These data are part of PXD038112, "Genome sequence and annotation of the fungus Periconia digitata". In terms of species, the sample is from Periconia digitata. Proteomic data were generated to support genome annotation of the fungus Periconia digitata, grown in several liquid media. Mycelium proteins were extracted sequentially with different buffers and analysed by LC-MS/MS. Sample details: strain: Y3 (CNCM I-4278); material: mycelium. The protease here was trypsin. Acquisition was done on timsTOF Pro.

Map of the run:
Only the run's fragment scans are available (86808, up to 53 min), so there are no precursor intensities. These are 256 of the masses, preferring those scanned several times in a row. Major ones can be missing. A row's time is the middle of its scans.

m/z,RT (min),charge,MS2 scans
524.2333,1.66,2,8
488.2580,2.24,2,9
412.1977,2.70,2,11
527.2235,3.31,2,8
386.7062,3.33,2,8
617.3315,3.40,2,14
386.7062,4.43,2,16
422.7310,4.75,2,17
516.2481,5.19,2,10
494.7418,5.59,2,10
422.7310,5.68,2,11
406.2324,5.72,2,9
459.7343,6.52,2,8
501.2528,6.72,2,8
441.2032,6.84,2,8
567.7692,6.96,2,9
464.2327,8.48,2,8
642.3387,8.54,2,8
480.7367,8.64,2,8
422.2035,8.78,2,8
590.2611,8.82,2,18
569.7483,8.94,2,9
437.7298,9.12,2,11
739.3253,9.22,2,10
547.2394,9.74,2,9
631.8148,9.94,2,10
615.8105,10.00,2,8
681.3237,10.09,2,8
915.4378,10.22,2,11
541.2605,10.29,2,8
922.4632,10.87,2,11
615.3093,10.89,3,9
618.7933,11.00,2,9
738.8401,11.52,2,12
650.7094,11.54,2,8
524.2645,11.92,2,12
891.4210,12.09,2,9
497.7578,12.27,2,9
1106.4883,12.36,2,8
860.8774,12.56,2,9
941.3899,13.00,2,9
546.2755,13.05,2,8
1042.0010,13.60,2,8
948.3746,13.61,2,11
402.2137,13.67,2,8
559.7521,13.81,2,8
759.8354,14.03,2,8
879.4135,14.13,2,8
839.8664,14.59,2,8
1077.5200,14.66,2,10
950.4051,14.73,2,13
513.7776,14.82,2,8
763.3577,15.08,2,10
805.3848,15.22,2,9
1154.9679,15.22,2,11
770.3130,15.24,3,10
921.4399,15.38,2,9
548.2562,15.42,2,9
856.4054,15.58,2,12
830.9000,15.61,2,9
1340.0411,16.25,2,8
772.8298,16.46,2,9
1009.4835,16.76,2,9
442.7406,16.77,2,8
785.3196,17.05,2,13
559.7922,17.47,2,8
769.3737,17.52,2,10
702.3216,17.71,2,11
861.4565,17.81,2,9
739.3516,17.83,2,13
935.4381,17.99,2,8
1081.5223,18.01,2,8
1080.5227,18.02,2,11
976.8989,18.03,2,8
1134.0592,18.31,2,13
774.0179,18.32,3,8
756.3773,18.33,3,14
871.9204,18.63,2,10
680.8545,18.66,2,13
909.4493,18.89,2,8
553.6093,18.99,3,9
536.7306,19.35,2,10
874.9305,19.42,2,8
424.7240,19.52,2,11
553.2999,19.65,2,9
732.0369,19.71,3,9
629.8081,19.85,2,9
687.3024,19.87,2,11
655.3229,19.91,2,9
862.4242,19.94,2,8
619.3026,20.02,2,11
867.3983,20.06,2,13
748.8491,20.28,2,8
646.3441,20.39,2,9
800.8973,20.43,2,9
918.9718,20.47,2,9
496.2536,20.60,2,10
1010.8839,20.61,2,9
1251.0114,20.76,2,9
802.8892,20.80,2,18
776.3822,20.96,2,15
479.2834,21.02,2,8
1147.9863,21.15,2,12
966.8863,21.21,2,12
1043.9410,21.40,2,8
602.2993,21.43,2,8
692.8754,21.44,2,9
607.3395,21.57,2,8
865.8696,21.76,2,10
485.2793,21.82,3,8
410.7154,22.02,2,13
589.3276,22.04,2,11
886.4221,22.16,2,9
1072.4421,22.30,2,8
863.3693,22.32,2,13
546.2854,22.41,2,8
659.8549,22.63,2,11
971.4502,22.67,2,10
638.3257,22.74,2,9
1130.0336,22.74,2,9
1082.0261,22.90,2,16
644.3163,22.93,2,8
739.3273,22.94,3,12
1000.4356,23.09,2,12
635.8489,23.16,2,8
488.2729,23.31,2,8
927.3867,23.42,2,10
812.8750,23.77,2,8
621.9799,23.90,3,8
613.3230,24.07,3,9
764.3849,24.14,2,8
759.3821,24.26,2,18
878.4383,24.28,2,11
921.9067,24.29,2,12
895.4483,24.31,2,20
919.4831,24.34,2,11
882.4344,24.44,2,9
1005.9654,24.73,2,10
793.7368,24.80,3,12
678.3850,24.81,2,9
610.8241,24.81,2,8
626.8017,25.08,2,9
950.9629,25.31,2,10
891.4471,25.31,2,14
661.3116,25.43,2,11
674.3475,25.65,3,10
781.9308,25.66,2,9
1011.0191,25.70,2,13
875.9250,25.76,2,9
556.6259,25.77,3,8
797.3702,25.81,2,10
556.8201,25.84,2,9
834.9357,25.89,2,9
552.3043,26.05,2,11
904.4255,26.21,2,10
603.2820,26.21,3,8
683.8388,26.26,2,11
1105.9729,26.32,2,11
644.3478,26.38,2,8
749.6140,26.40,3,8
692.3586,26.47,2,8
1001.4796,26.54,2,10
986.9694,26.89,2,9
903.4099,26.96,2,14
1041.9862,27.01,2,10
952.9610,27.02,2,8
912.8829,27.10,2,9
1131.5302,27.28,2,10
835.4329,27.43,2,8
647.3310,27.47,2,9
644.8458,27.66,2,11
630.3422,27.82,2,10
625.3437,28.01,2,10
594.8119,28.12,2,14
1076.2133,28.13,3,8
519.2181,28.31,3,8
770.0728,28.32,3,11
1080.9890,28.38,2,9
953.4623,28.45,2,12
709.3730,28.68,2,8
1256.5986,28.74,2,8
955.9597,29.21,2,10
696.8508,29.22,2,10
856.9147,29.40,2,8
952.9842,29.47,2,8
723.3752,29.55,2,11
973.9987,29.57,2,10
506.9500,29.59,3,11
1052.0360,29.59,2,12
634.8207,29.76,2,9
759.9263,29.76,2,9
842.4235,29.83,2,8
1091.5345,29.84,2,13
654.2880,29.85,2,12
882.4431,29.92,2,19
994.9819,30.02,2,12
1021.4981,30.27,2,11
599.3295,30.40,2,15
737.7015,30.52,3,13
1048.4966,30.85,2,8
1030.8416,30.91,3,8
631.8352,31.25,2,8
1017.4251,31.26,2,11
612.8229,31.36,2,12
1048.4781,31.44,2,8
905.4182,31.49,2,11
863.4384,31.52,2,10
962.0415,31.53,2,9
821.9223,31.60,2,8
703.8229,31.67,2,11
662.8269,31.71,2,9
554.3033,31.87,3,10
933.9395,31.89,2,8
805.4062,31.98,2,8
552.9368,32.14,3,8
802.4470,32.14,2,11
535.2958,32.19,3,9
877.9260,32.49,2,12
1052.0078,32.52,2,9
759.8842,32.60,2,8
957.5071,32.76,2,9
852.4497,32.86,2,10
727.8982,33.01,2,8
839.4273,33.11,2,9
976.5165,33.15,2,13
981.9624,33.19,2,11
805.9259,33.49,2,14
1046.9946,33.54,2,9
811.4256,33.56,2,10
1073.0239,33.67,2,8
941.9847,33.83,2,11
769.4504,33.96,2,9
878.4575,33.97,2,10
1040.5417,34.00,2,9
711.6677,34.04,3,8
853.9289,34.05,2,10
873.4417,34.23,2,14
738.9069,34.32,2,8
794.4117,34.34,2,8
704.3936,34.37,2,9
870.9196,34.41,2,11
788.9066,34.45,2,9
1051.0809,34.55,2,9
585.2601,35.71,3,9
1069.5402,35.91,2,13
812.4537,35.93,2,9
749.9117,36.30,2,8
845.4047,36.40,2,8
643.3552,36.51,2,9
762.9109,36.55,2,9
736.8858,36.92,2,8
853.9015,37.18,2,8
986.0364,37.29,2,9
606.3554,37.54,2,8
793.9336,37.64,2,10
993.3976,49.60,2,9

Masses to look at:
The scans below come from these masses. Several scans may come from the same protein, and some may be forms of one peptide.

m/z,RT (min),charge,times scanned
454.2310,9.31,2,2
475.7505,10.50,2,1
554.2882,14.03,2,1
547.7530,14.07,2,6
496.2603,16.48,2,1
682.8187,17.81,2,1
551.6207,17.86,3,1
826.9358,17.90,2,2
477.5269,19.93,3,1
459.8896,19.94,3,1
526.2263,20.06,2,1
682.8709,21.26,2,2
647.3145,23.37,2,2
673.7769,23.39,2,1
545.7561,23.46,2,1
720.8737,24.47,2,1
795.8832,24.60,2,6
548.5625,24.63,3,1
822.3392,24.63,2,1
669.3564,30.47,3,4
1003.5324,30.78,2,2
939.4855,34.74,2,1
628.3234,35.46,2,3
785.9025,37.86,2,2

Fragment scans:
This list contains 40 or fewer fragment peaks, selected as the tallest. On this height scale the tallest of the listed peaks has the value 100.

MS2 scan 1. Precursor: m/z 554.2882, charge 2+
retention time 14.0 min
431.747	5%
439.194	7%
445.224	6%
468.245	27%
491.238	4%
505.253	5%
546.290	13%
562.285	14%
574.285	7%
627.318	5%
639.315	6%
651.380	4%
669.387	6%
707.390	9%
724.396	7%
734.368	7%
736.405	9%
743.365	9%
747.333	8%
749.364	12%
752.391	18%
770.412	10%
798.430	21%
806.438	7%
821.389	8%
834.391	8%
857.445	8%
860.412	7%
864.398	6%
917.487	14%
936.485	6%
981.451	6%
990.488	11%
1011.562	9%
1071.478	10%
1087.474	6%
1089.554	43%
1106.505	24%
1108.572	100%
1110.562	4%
Assignments: 669.387 y6, 798.430 y7, 468.245 y8^2, 439.194 b4, 639.315 b6, 752.391 b7, 445.224 b8^2, 990.488 b9, 651.380 y6-H2O, 917.487 y8-H2O, 734.368 b7-H2O, 724.396 a7
Sequence: TAHELSLHTV
Match probability: 0.99
Source protein: Pyruvate carboxylase (PDIGIT_LOCUS14674, A0A9W4UVI6)

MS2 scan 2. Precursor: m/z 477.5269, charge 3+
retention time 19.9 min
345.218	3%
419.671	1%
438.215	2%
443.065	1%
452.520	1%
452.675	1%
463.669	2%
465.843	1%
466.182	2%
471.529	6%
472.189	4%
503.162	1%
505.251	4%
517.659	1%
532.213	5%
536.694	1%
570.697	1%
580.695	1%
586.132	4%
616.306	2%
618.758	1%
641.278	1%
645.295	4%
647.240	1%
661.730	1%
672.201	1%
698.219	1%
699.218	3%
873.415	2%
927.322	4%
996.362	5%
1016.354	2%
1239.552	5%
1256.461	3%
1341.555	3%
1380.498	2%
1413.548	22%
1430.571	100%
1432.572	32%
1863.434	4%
Assignments: 345.218 y3, 505.251 y4, 532.213 b4, 645.295 b5, 463.669 b7^2, 1256.461 b10, 570.697 b9-NH3^2, 471.529 precursor-H2O^3
Sequence: MRDEILDC[Carbamidomethyl]AVR + an iron(III) ion in place of three protons (+52.911 Da) (site open)
Match probability: 0.40
Alternative assignments: other 0.60
Source protein: Pyruvate carboxylase (PDIGIT_LOCUS14674, A0A9W4UVI6), if the peptide is right

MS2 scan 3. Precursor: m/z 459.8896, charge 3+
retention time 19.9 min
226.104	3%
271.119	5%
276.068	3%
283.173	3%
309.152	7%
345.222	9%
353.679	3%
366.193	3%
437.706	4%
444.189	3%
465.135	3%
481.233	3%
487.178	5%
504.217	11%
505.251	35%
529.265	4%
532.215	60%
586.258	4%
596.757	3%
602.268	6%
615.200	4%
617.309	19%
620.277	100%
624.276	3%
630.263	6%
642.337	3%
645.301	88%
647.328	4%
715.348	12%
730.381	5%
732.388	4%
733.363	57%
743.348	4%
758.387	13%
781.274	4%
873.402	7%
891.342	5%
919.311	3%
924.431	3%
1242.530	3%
Assignments: 345.222 y3, 505.251 y4, 620.277 y5, 733.363 y6, 532.215 b4, 645.301 b5, 758.387 b6, 873.402 b7, 602.268 b10^2, 715.348 y6-H2O, 271.119 b2-NH3, 504.217 a4, 730.381 a6
Sequence: MRDEILDC[Carbamidomethyl]AVR
Match probability: 0.99
Source protein: Pyruvate carboxylase (PDIGIT_LOCUS14674, A0A9W4UVI6)

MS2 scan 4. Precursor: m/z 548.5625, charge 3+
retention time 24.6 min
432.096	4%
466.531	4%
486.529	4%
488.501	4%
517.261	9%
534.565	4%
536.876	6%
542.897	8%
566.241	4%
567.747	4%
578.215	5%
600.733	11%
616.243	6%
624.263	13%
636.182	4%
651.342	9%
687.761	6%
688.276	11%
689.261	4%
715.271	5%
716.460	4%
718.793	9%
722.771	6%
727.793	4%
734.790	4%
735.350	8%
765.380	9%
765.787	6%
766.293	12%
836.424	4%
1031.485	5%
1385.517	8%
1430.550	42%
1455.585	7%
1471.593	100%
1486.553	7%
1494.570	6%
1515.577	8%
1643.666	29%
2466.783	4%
Assignments: 517.261 y5, 715.271 y14^2, 765.787 y15^2, 542.897 precursor-NH3^3, 1643.666 precursor
Sequence: ITTEDPAAGFAPDTGK with an iron(III) ion in place of three protons (+52.911 Da); the site is not settled
Match probability: 0.40
Alternative assignments: other 0.60
Source protein: Pyruvate carboxylase (PDIGIT_LOCUS14674, A0A9W4UVI6), if the peptide is right

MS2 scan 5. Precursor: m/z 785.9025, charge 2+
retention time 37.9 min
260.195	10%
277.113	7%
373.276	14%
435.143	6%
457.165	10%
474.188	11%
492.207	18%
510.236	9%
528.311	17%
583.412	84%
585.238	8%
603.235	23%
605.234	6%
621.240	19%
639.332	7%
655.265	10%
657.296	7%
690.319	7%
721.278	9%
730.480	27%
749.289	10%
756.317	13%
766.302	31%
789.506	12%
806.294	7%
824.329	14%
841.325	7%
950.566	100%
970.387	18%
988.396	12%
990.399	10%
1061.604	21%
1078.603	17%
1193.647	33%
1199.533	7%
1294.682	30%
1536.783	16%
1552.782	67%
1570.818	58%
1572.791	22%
Assignments: 260.195 y2, 373.276 y3, 583.412 y5, 730.480 y6, 950.566 y8, 1078.603 y9, 1193.647 y10, 1294.682 y11, 277.113 b2, 621.240 b5, 841.325 b7, 988.396 b8, 1061.604 y9-NH3, 639.332 y11-NH3^2, 603.235 b5-H2O, 766.302 b6-H2O, 970.387 b8-H2O, 492.207 int. FTDQ
Sequence: EFTDQYGFPIIIK
Match probability: 0.99
Source protein: Pyruvate carboxylase (PDIGIT_LOCUS14674, A0A9W4UVI6)

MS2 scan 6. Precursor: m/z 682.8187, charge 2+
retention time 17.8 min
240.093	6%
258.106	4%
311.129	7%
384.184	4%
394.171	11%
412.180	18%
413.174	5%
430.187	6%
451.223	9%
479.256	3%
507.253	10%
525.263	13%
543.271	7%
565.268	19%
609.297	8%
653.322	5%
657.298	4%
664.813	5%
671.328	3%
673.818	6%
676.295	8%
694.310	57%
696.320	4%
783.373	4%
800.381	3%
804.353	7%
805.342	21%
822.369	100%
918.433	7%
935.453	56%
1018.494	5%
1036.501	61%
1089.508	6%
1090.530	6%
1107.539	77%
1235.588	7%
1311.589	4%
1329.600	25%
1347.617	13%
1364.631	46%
Assignments: 451.223 y3, 565.268 y4, 694.310 y5, 822.369 y6, 935.453 y7, 1036.501 y8, 1107.539 y9, 1235.588 y10, 258.106 b2, 430.187 b4, 543.271 b5, 671.328 b6, 800.381 b7, 676.295 y5-H2O, 804.353 y6-H2O, 805.342 y6-NH3, 918.433 y7-NH3, 1018.494 y8-H2O, 1089.508 y9-H2O, 609.297 y10-H2O^2, 240.093 b2-H2O, 311.129 b3-H2O, 412.180 b4-H2O, 525.263 b5-H2O, 653.322 b6-H2O, 673.818 precursor-H2O^2, 1364.631 precursor
Sequence: EQATLQENFER
Match probability: 0.99
Source protein: Pyruvate carboxylase (PDIGIT_LOCUS14674, A0A9W4UVI6)

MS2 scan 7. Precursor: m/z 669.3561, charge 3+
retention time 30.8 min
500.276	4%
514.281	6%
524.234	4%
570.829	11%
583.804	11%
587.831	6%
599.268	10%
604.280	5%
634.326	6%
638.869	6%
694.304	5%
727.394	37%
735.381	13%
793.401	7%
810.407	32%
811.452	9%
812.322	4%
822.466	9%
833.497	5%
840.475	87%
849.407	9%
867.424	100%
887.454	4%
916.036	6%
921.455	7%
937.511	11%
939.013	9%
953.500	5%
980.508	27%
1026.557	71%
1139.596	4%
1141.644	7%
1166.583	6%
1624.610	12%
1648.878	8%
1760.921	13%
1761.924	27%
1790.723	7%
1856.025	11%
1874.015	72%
Assignments: 810.407 y7, 867.424 y8, 980.508 y9, 1166.583 y10, 583.804 y10^2, 727.394 b7, 840.475 b8, 1026.557 b9, 1760.921 b16, 1874.015 b17, 937.511 b17^2, 849.407 y8-H2O, 822.466 b8-H2O, 1856.025 b17-H2O, 1761.924 b16 iso1
Sequence: KVEEAGLIWIGPTHQTIN
Match probability: 0.90
Source protein: Pyruvate carboxylase (PDIGIT_LOCUS14674, A0A9W4UVI6)

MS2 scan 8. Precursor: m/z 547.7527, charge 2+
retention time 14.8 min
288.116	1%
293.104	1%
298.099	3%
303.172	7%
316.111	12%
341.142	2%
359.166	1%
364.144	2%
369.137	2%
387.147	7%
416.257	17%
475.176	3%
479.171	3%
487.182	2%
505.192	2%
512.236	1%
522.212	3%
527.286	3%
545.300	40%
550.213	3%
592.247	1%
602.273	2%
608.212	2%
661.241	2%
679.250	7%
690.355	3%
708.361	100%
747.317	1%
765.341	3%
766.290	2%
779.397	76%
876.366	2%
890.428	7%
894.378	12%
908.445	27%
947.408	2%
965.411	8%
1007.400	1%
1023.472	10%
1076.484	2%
Assignments: 303.172 y3, 416.257 y4, 545.300 y5, 708.361 y6, 779.397 y7, 908.445 y8, 1023.472 y9, 512.236 y9^2, 316.111 b3, 387.147 b4, 550.213 b5, 679.250 b6, 527.286 y5-H2O, 690.355 y6-H2O, 890.428 y8-H2O, 298.099 b3-H2O, 369.137 b4-H2O, 661.241 b6-H2O, 288.116 a3, 522.212 a5, 364.144 int. EAY, 479.171 int. DEAY
Sequence: ADEAYEIGAR
Match probability: 0.99
Source protein: Pyruvate carboxylase (PDIGIT_LOCUS14674, A0A9W4UVI6)

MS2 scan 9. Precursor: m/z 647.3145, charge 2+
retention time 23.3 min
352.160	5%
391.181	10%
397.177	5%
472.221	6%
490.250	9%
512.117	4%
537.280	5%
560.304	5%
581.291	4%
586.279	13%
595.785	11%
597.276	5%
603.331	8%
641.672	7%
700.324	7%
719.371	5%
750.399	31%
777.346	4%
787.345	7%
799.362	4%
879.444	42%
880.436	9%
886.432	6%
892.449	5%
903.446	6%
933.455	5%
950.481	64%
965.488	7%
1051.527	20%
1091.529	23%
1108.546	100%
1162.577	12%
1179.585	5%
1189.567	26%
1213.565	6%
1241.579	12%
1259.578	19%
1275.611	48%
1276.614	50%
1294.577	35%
Assignments: 391.181 y3, 490.250 y4, 603.331 y5, 750.399 y6, 879.444 y7, 950.481 y8, 1051.527 y9, 1108.546 y10, 1179.585 y11, 903.446 b9, 933.455 y8-NH3, 1091.529 y10-NH3, 581.291 y11-H2O^2, 397.177 b5-H2O, 886.432 b9-NH3
Sequence: NAGTAEFLVDEK
Match probability: 0.99
Source protein: Pyruvate carboxylase (PDIGIT_LOCUS14674, A0A9W4UVI6)

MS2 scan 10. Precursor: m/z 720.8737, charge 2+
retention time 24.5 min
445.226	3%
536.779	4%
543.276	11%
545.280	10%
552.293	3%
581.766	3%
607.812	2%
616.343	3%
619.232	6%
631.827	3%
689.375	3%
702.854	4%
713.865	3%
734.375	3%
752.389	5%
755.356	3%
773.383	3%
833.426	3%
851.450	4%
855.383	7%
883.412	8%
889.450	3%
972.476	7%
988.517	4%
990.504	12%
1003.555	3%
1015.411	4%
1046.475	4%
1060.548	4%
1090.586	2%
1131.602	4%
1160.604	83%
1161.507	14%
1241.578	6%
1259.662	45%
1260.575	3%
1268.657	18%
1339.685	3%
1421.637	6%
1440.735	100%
Against scan 1, the neutral mass is about 333.17 Da heavier. The peaks in common include that scan's b7, b8^2 and b9. Moved by the same mass: scan 1's y7 to 1131.602 (y10 here).
Assignments: 552.293 y5, 689.375 y6, 1131.602 y10, 1268.657 y11, 1339.685 y12, 752.389 b7, 889.450 b8, 445.226 b8^2, 990.504 b9, 545.280 b10^2, 1160.604 b11, 1259.662 b12, 734.375 b7-H2O, 972.476 b9-H2O, 1440.735 precursor
Sequence: TAHELSLHTVAVY
Match probability: 0.99
Source protein: Pyruvate carboxylase (PDIGIT_LOCUS14674, A0A9W4UVI6)

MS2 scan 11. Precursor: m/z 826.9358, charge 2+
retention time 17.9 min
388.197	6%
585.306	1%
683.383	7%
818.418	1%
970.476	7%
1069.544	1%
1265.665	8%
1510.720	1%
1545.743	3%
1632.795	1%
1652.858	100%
Assignments: 970.476 y9, 1069.544 y10, 1265.665 y12, 388.197 b3, 683.383 b6, 818.418 precursor-NH3^2, 1652.858 precursor
Sequence: C[Carbamidomethyl]KVPVVPGTENPVEK
Match probability: 0.60
Alternative assignments: other 0.40
Source protein: Pyruvate carboxylase (PDIGIT_LOCUS14674, A0A9W4UVI6), if the peptide is right

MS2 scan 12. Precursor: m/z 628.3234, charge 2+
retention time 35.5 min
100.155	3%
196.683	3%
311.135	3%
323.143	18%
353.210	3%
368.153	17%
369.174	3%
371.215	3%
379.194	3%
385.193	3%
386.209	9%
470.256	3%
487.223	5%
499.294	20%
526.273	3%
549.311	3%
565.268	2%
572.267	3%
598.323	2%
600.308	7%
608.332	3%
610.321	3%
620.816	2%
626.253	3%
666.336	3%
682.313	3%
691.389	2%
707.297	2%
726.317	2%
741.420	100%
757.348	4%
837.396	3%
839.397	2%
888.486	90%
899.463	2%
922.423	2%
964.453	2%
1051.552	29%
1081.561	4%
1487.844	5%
Assignments: 386.209 y3, 499.294 y4, 741.420 y6, 371.215 y6^2, 888.486 y7, 1051.552 y8, 526.273 y8^2, 368.153 b3, 757.348 b6, 610.321 y5-H2O, 311.135 int. FY, 470.256 int. IEIN
Sequence: GFYFIEINPR
Match probability: 0.99
Source protein: Pyruvate carboxylase (PDIGIT_LOCUS14674, A0A9W4UVI6)

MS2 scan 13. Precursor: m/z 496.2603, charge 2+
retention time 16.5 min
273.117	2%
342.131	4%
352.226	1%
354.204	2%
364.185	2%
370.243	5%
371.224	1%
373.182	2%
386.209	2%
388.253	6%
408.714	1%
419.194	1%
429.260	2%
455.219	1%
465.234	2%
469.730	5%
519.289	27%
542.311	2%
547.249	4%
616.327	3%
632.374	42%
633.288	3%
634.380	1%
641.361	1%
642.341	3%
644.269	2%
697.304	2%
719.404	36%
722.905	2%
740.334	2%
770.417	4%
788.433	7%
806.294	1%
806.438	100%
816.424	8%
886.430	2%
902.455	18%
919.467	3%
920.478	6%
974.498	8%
Assignments: 388.253 y3, 519.289 y4, 632.374 y5, 719.404 y6, 806.438 y7, 920.478 y8, 273.117 b3, 370.243 y3-H2O, 371.224 y3-NH3, 788.433 y7-H2O, 455.219 b5-H2O, 419.194 int. SSIM
Sequence: ANSSIMQLK
Match probability: 0.99
Source protein: Pyruvate carboxylase (PDIGIT_LOCUS14674, A0A9W4UVI6)

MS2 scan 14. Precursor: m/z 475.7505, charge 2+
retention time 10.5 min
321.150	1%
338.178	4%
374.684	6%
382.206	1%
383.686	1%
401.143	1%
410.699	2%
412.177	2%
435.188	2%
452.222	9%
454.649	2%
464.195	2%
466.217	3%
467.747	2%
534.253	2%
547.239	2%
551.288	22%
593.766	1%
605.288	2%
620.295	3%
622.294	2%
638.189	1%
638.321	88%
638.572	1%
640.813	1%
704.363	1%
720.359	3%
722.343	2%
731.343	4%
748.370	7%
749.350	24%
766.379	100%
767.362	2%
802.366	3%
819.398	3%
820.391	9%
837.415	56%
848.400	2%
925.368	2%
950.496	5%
Assignments: 338.178 y2, 452.222 y3, 551.288 y4, 638.321 y5, 766.379 y6, 837.415 y7, 321.150 y2-NH3, 748.370 y6-H2O, 749.350 y6-NH3, 374.684 y6-H2O^2, 819.398 y7-H2O, 820.391 y7-NH3, 410.699 y7-NH3^2, 382.206 b4-H2O, 950.496 precursor
Sequence: LAQSVNYR
Match probability: 0.99
Source protein: Pyruvate carboxylase (PDIGIT_LOCUS14674, A0A9W4UVI6)

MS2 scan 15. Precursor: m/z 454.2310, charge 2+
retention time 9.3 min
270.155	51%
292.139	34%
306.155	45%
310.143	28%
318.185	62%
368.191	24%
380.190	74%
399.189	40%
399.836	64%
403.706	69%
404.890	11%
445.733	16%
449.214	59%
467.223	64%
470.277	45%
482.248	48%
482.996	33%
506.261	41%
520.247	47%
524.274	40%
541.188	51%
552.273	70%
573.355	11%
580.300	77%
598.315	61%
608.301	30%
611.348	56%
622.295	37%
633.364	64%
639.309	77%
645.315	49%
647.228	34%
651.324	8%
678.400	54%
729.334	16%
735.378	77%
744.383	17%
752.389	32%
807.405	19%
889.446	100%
Relative to scan 1, this peptide measures about 200.11 Da lighter. Shared peaks include that scan's b6 and b7. Shifted by that mass, divided by the ion's charge: that scan's y7 to 598.315 (y5 here), y8^2 to 368.191 (y6^2 here).
Assignments: 598.315 y5, 735.378 y6, 368.191 y6^2, 403.706 y7^2, 552.273 b5, 639.309 b6, 752.389 b7, 580.300 y5-H2O, 292.139 b3-H2O, 380.190 int. HEL, 467.223 int. HELS
Sequence: TAHELSLH
Match probability: 0.99
Source protein: Pyruvate carboxylase (PDIGIT_LOCUS14674, A0A9W4UVI6)

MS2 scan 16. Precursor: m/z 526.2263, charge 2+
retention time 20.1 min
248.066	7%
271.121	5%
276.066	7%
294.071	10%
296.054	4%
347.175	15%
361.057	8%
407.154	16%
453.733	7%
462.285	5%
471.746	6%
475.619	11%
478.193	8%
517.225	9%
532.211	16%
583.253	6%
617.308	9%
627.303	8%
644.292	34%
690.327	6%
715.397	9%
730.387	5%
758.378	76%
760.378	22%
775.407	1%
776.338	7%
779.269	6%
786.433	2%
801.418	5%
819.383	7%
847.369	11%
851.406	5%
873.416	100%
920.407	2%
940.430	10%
Against scan 3, the neutral mass is about 326.21 Da lighter. Recurring here: that scan's b4 and b6. Shifted by that mass: that scan's y5 to 294.071 (y2 here), y6 to 407.154 (y3 here).
Assignments: 294.071 y2, 407.154 y3, 920.407 y7, 532.211 b4, 758.378 b6, 276.066 y2-H2O, 271.121 b2-NH3, 730.387 a6, 517.225 precursor-H2O^2
Sequence: MRDEILDC[Carbamidomethyl]
Match probability: 0.98
Source protein: Pyruvate carboxylase (PDIGIT_LOCUS14674, A0A9W4UVI6)

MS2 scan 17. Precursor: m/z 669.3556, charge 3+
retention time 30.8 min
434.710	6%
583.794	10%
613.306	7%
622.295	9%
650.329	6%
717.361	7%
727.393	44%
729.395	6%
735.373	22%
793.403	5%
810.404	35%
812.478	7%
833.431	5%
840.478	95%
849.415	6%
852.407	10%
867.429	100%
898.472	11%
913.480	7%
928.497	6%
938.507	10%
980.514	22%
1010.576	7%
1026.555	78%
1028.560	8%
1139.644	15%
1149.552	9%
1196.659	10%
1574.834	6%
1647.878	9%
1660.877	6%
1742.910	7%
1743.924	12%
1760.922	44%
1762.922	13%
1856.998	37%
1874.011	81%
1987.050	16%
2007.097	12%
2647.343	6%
Same precursor as scan 7 and at about the same time. Recurring here: scan 7's b8, b9, b16, b17, y7, y8, y9 and y10^2.
Assignments: 810.404 y7, 867.429 y8, 980.514 y9, 583.794 y10^2, 727.393 b7, 840.478 b8, 1026.555 b9, 1139.644 b10, 1196.659 b11, 1760.922 b16, 1874.011 b17, 849.415 y8-H2O, 1149.552 y10-NH3, 1742.910 b16-H2O, 1856.998 b17-NH3, 928.497 b17-H2O^2, 812.478 a8, 1743.924 b16-H2O iso1
Sequence: KVEEAGLIWIGPTHQTIN
Match probability: 0.90
Source protein: Pyruvate carboxylase (PDIGIT_LOCUS14674, A0A9W4UVI6)

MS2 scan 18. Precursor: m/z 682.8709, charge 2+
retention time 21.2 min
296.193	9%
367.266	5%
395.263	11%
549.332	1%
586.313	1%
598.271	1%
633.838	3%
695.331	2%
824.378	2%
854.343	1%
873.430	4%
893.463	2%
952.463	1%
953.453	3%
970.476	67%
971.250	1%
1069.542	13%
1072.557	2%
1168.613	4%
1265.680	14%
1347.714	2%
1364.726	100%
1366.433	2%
Assignments: 586.313 y5, 873.430 y8, 970.476 y9, 1069.542 y10, 1168.613 y11, 1265.680 y12, 296.193 b3, 395.263 b4, 549.332 b6, 893.463 b9, 952.463 y9-H2O, 953.453 y9-NH3, 1072.557 b11-NH3, 367.266 a4, 1364.726 precursor
Sequence: VPVVPGTENPVEK
Match probability: 0.99
Source protein: Pyruvate carboxylase (PDIGIT_LOCUS14674, A0A9W4UVI6)

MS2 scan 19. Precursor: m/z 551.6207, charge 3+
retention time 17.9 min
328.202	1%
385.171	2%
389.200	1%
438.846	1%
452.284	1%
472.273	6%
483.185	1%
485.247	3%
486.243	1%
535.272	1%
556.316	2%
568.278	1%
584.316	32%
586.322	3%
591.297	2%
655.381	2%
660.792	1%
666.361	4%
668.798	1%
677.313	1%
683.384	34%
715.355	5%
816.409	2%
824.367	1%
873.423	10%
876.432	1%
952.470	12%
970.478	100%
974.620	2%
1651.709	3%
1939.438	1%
Relative to scan 18, this peptide measures about 288.11 Da heavier. Shared peaks include scan 18's y5, y8 and y9. Shifted by that mass: that scan's b3 to 584.316 (b5 here), b4 to 683.384 (b6 here).
Assignments: 472.273 y4, 586.322 y5, 715.355 y6, 816.409 y7, 873.423 y8, 970.478 y9, 535.272 y10^2, 485.247 b4, 584.316 b5, 683.384 b6, 591.297 b11^2, 952.470 y9-H2O, 666.361 b6-NH3, 385.171 int. PGTE
Sequence: C[Carbamidomethyl]KVPVVPGTENPVEK
Match probability: 0.99
Source protein: Pyruvate carboxylase (PDIGIT_LOCUS14674, A0A9W4UVI6)

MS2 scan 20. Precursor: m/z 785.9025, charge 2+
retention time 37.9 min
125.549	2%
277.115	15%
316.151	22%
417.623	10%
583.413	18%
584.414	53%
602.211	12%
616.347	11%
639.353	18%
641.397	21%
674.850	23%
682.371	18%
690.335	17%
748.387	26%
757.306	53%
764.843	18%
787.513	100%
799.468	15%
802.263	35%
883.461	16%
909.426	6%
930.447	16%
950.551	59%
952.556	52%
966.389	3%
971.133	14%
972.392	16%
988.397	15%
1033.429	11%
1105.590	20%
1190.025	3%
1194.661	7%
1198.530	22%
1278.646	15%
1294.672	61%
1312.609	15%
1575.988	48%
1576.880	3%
The same precursor as scan 5 and at about the same time. Recurring here: that scan's b2, b8 and y5.
Assignments: 583.413 y5, 277.115 b2, 988.397 b8, 1198.530 b10
Sequence: EFTDQYGFPIIIK
Match probability: 0.90
Source protein: Pyruvate carboxylase (PDIGIT_LOCUS14674, A0A9W4UVI6)

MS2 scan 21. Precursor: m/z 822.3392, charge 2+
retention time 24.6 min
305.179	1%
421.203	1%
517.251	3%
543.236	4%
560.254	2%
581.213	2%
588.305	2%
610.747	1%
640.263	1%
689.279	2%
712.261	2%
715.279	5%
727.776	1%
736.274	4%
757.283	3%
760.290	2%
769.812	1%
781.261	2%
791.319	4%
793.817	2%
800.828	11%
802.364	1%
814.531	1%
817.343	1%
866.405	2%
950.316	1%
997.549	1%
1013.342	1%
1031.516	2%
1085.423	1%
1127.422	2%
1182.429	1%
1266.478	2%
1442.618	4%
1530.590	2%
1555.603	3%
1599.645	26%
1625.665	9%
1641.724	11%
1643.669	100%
Assignments: 305.179 y3, 588.305 y6, 1031.516 y11, 715.279 y14^2, 1530.590 y15, 781.261 b7, 1127.422 b11, 757.283 y15-NH3^2, 1643.669 precursor
Sequence: ITTEDPAAGFAPDTGK and an iron(III) ion in place of three protons (+52.911 Da), position not fixed by the fragments
Match probability: 0.40
Alternative assignments: other 0.60
Source protein: Pyruvate carboxylase (PDIGIT_LOCUS14674, A0A9W4UVI6), if the peptide is right

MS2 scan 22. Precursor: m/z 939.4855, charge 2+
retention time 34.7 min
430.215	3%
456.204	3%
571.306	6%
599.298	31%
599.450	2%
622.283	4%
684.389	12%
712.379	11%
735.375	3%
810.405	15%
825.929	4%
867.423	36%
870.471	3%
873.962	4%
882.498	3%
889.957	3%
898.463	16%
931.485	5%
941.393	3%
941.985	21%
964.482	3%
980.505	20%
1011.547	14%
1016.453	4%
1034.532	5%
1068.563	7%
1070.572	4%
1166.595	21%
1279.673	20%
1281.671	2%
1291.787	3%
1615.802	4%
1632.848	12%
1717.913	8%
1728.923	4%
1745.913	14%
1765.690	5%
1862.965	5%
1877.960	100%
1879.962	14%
Relative to scan 17, the neutral mass is about 128.09 Da lighter. Shared peaks include that scan's y7, y8 and y9. Moved by the same mass: that scan's b7 to 599.298 (b6 here), b8 to 712.379 (b7 here), b9 to 898.463 (b8 here), b10 to 1011.547 (b9 here), b11 to 1068.563 (b10 here).
Assignments: 810.405 y7, 867.423 y8, 980.505 y9, 1166.595 y10, 1279.673 y11, 889.957 y16^2, 599.298 b6, 712.379 b7, 898.463 b8, 1011.547 b9, 1068.563 b10, 1632.848 b15, 1745.913 b16, 1615.802 b15-NH3, 1728.923 b16-NH3, 571.306 a6, 684.389 a7, 870.471 a8, 1717.913 a16, 1877.960 precursor
Sequence: VEEAGLIWIGPTHQTIN
Match probability: 0.99
Source protein: Pyruvate carboxylase (PDIGIT_LOCUS14674, A0A9W4UVI6)

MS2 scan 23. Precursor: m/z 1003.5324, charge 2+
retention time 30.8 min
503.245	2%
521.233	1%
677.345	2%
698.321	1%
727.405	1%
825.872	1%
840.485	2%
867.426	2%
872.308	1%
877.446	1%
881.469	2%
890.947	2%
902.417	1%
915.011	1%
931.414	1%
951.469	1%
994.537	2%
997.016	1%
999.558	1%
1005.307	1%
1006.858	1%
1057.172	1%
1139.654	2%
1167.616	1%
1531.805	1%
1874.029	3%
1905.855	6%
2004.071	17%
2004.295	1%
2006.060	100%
The same neutral mass as scan 7, at another charge and at about the same time. The peaks in common include scan 7's b7, b8, b17 and y8.
Assignments: 867.426 y8, 727.405 b7, 840.485 b8, 1139.654 b10, 1531.805 b14, 1874.029 b17, 994.537 precursor-H2O^2
Sequence: KVEEAGLIWIGPTHQTIN
Match probability: 0.85
Alternative assignments: other 0.15
Source protein: Pyruvate carboxylase (PDIGIT_LOCUS14674, A0A9W4UVI6)

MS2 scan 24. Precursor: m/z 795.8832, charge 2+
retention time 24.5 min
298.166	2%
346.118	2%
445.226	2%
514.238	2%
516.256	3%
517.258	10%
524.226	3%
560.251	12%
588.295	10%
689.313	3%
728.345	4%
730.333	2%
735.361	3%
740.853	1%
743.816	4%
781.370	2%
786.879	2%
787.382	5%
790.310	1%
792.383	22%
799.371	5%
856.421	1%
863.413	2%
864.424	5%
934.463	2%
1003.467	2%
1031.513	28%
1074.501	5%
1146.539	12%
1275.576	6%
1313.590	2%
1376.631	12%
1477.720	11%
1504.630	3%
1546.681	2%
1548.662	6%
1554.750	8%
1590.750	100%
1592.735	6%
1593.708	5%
Assignments: 517.258 y5, 588.295 y6, 735.361 y7, 792.383 y8, 863.413 y9, 934.463 y10, 1031.513 y11, 516.256 y11^2, 1146.539 y12, 1275.576 y13, 1376.631 y14, 445.226 b4, 560.251 b5, 728.345 b7, 799.371 b8, 1003.467 b10, 1074.501 b11, 730.333 y15-H2O^2, 781.370 b8-H2O, 786.879 precursor-H2O^2, 787.382 precursor-NH3^2, 1590.750 precursor
Sequence: ITTEDPAAGFAPDTGK
Match probability: 0.99
Source protein: Pyruvate carboxylase (PDIGIT_LOCUS14674, A0A9W4UVI6)

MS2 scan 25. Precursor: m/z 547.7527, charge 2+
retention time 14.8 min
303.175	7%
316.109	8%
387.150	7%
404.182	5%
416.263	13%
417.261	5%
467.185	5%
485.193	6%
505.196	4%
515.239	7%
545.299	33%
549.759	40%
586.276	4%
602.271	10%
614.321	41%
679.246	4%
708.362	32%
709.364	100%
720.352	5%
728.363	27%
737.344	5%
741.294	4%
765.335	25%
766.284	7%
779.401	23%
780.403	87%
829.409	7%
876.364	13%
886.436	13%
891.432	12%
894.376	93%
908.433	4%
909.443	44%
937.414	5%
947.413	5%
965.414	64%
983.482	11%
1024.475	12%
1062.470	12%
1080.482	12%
Same precursor as scan 8 and at about the same time. The peaks in common include scan 8's b4, b6, y3, y4, y5, y6, y7 and y8.
Assignments: 303.175 y3, 416.263 y4, 545.299 y5, 708.362 y6, 779.401 y7, 908.433 y8, 316.109 b3, 387.150 b4, 679.246 b6, 891.432 y8-NH3
Sequence: ADEAYEIGAR
Match probability: 0.99
Source protein: Pyruvate carboxylase (PDIGIT_LOCUS14674, A0A9W4UVI6)

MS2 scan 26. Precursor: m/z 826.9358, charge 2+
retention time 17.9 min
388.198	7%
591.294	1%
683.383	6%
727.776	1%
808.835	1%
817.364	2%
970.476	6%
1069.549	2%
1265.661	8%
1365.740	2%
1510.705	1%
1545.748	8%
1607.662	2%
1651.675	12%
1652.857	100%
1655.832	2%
Same neutral mass as scan 19, at another charge and at about the same time. Recurring here: scan 19's b6, b11^2 and y9.
Assignments: 970.476 y9, 1069.549 y10, 1265.661 y12, 388.198 b3, 683.383 b6, 591.294 b11^2, 1652.857 precursor
Sequence: C[Carbamidomethyl]KVPVVPGTENPVEK
Match probability: 0.90
Source protein: Pyruvate carboxylase (PDIGIT_LOCUS14674, A0A9W4UVI6)

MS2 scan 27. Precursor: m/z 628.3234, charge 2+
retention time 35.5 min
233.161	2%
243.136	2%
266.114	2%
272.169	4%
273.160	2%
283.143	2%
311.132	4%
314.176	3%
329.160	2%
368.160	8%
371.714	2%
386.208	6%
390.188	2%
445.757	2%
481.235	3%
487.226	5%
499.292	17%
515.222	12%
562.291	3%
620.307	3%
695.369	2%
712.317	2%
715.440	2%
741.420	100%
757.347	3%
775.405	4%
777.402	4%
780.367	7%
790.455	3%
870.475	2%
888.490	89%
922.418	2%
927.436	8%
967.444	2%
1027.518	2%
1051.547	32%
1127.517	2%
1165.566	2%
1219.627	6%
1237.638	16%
The same precursor as scan 12 and at about the same time. Shared peaks include scan 12's b3, b6, y3, y4, y6, y7 and y8.
Assignments: 272.169 y2, 386.208 y3, 499.292 y4, 741.420 y6, 888.490 y7, 1051.547 y8, 368.160 b3, 515.222 b4, 757.347 b6, 870.475 y7-H2O, 967.444 b8-NH3, 487.226 a4
Sequence: GFYFIEINPR
Match probability: 0.99
Source protein: Pyruvate carboxylase (PDIGIT_LOCUS14674, A0A9W4UVI6)

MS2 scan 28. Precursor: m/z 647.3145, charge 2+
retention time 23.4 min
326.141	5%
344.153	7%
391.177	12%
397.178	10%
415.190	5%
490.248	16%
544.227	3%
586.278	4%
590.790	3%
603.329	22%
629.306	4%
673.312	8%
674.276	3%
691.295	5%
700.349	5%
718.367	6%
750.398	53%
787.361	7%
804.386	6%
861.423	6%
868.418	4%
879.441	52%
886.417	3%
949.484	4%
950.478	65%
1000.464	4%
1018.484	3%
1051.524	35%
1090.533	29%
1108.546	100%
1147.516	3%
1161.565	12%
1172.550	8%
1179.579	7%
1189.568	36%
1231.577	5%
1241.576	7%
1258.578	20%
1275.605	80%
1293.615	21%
Same precursor as scan 9 and at about the same time. The peaks in common include that scan's y4, y5, y6, y7, y8, y9, y10 and y11.
Assignments: 391.177 y3, 490.248 y4, 603.329 y5, 750.398 y6, 879.441 y7, 950.478 y8, 1051.524 y9, 1108.546 y10, 1179.579 y11, 344.153 b4, 415.190 b5, 544.227 b6, 691.295 b7, 804.386 b8, 1018.484 b10, 1147.516 b11, 861.423 y7-H2O, 1090.533 y10-H2O, 1161.565 y11-H2O, 326.141 b4-H2O, 397.178 b5-H2O, 674.276 b7-NH3, 787.361 b8-NH3, 886.417 b9-NH3, 1000.464 b10-H2O, 1293.615 precursor
Sequence: NAGTAEFLVDEK
Match probability: 0.99
Source protein: Pyruvate carboxylase (PDIGIT_LOCUS14674, A0A9W4UVI6)

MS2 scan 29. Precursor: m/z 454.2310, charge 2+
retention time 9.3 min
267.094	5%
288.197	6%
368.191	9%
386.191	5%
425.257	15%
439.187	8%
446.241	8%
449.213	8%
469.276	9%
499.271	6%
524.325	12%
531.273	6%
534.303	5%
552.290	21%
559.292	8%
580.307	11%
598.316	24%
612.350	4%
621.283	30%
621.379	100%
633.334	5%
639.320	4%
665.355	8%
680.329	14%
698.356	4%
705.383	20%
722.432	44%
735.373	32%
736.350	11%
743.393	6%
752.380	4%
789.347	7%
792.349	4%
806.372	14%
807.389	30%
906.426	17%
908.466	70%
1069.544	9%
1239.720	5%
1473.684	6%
Same precursor as scan 15 and at about the same time. Shared peaks include scan 15's b6, b7, y5, y6 and y6^2.
Assignments: 469.276 y4, 598.316 y5, 735.373 y6, 368.191 y6^2, 439.187 b4, 639.320 b6, 752.380 b7, 580.307 y5-H2O, 621.283 b6-H2O
Sequence: TAHELSLH
Match probability: 0.99
Source protein: Pyruvate carboxylase (PDIGIT_LOCUS14674, A0A9W4UVI6)

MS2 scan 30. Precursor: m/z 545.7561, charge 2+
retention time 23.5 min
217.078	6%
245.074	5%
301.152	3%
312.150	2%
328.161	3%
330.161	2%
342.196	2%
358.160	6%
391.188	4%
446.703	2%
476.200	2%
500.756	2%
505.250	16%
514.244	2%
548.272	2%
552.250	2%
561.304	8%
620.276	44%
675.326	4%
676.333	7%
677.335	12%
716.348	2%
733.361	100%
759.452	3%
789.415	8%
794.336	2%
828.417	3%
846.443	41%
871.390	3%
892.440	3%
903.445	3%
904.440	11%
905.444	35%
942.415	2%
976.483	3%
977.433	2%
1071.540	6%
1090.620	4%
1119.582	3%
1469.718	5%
Compared with scan 3, this peptide measures about 287.15 Da lighter. The peaks in common include scan 3's y4, y5 and y6. Moved by the same mass: that scan's b5 to 358.160 (b3 here).
Assignments: 505.250 y4, 620.276 y5, 733.361 y6, 846.443 y7, 245.074 b2, 358.160 b3, 217.078 a2, 330.161 a3
Sequence: DEILDC[Carbamidomethyl]AVR
Match probability: 0.80
Alternative assignments: other 0.20
Source protein: Pyruvate carboxylase (PDIGIT_LOCUS14674, A0A9W4UVI6), if the peptide is right

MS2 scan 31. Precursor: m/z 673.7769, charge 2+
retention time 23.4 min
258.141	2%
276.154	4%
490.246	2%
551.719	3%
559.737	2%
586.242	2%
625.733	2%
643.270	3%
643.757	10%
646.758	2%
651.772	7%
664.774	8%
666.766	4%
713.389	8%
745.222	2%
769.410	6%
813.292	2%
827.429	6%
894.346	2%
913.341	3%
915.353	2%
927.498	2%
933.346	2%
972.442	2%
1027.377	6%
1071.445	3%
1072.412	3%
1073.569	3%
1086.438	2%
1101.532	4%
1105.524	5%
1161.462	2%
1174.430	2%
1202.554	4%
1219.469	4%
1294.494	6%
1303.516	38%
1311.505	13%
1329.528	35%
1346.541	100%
Assignments: 276.154 y2, 490.246 y4, 1161.462 y10, 258.141 y2-H2O, 1086.438 y9-H2O, 664.774 precursor-H2O^2, 1346.541 precursor
Sequence: NAGTAEFLVDEK plus an iron(III) ion in place of three protons (+52.911 Da), site not determined
Match probability: 0.30
Alternative assignments: other 0.70
Source protein: Pyruvate carboxylase (PDIGIT_LOCUS14674, A0A9W4UVI6), if the peptide is right

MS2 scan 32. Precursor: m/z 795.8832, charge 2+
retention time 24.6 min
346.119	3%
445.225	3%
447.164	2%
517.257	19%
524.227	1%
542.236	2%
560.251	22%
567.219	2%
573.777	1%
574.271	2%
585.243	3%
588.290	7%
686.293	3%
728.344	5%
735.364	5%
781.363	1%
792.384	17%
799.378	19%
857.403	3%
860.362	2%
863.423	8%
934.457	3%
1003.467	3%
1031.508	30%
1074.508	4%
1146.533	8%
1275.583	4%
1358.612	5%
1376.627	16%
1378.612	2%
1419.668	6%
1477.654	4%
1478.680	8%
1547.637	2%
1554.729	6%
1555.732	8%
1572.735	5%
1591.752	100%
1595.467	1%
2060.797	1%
Same precursor as scan 24 and at about the same time. Recurring here: that scan's y7, y8, y9, y10, y11, y12, y13 and y14.
Assignments: 517.257 y5, 588.290 y6, 735.364 y7, 792.384 y8, 863.423 y9, 934.457 y10, 1031.508 y11, 1146.533 y12, 573.777 y12^2, 1275.583 y13, 1376.627 y14, 1477.654 y15, 445.225 b4, 560.251 b5, 728.344 b7, 799.378 b8, 1003.467 b10, 1074.508 b11, 1358.612 y14-H2O, 542.236 b5-H2O, 781.363 b8-H2O
Sequence: ITTEDPAAGFAPDTGK
Match probability: 0.99
Source protein: Pyruvate carboxylase (PDIGIT_LOCUS14674, A0A9W4UVI6)

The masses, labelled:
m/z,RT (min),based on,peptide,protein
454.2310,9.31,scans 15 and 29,TAHELSLH,Pyruvate carboxylase (A0A9W4UVI6)
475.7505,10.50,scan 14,LAQSVNYR,Pyruvate carboxylase (A0A9W4UVI6)
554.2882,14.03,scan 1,TAHELSLHTV,Pyruvate carboxylase (A0A9W4UVI6)
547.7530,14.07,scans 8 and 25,ADEAYEIGAR,Pyruvate carboxylase (A0A9W4UVI6)
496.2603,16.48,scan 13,ANSSIMQLK,Pyruvate carboxylase (A0A9W4UVI6)
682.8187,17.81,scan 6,EQATLQENFER,Pyruvate carboxylase (A0A9W4UVI6)
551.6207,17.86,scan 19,C[Carbamidomethyl]KVPVVPGTENPVEK,Pyruvate carboxylase (A0A9W4UVI6)
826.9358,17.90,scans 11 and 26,C[Carbamidomethyl]KVPVVPGTENPVEK,Pyruvate carboxylase (A0A9W4UVI6)
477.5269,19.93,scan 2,"MRDEILDC[Carbamidomethyl]AVR plus an iron(III) ion in place of three protons (+52.911 Da), site not determined (only a guess)","Pyruvate carboxylase (A0A9W4UVI6), if the peptide is right"
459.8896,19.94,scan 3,MRDEILDC[Carbamidomethyl]AVR,Pyruvate carboxylase (A0A9W4UVI6)
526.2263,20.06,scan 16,MRDEILDC[Carbamidomethyl],Pyruvate carboxylase (A0A9W4UVI6)
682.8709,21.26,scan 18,VPVVPGTENPVEK,Pyruvate carboxylase (A0A9W4UVI6)
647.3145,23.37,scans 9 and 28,NAGTAEFLVDEK,Pyruvate carboxylase (A0A9W4UVI6)
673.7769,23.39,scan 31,"NAGTAEFLVDEK and an iron(III) ion in place of three protons (+52.911 Da), position not fixed by the fragments (only a guess)","Pyruvate carboxylase (A0A9W4UVI6), if the peptide is right"
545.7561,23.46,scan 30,DEILDC[Carbamidomethyl]AVR (uncertain),"Pyruvate carboxylase (A0A9W4UVI6), if the peptide is right"
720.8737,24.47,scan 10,TAHELSLHTVAVY,Pyruvate carboxylase (A0A9W4UVI6)
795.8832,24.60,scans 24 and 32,ITTEDPAAGFAPDTGK,Pyruvate carboxylase (A0A9W4UVI6)
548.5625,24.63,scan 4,ITTEDPAAGFAPDTGK with an iron(III) ion in place of three protons (+52.911 Da) (unlocalised) (only a guess),"Pyruvate carboxylase (A0A9W4UVI6), if the peptide is right"
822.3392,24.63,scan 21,ITTEDPAAGFAPDTGK with an iron(III) ion in place of three protons (+52.911 Da) (unlocalised) (only a guess),"Pyruvate carboxylase (A0A9W4UVI6), if the peptide is right"
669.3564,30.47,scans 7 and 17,KVEEAGLIWIGPTHQTIN,Pyruvate carboxylase (A0A9W4UVI6)
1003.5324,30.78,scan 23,KVEEAGLIWIGPTHQTIN,Pyruvate carboxylase (A0A9W4UVI6)
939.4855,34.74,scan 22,VEEAGLIWIGPTHQTIN,Pyruvate carboxylase (A0A9W4UVI6)
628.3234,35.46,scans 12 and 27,GFYFIEINPR,Pyruvate carboxylase (A0A9W4UVI6)
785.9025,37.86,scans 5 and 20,EFTDQYGFPIIIK,Pyruvate carboxylase (A0A9W4UVI6)

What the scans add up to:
- Scans 1, 3, 5, 6, 7, 8, 9, 10, 12, 13, 14, 15, 16, 17, 18, 19, 20, 22, 23, 24, 25, 26, 27, 28, 29 and 32: 17 peptides of Pyruvate carboxylase (PDIGIT_LOCUS14674, A0A9W4UVI6). These scans cover residues 42-50, 67-79, 92-101, 144-161, 176-190, 196-208, 223-233, 301-341 and 391-406 of its 1198 residues. Scans 2, 4, 11, 21, 30 and 31 may belong here too.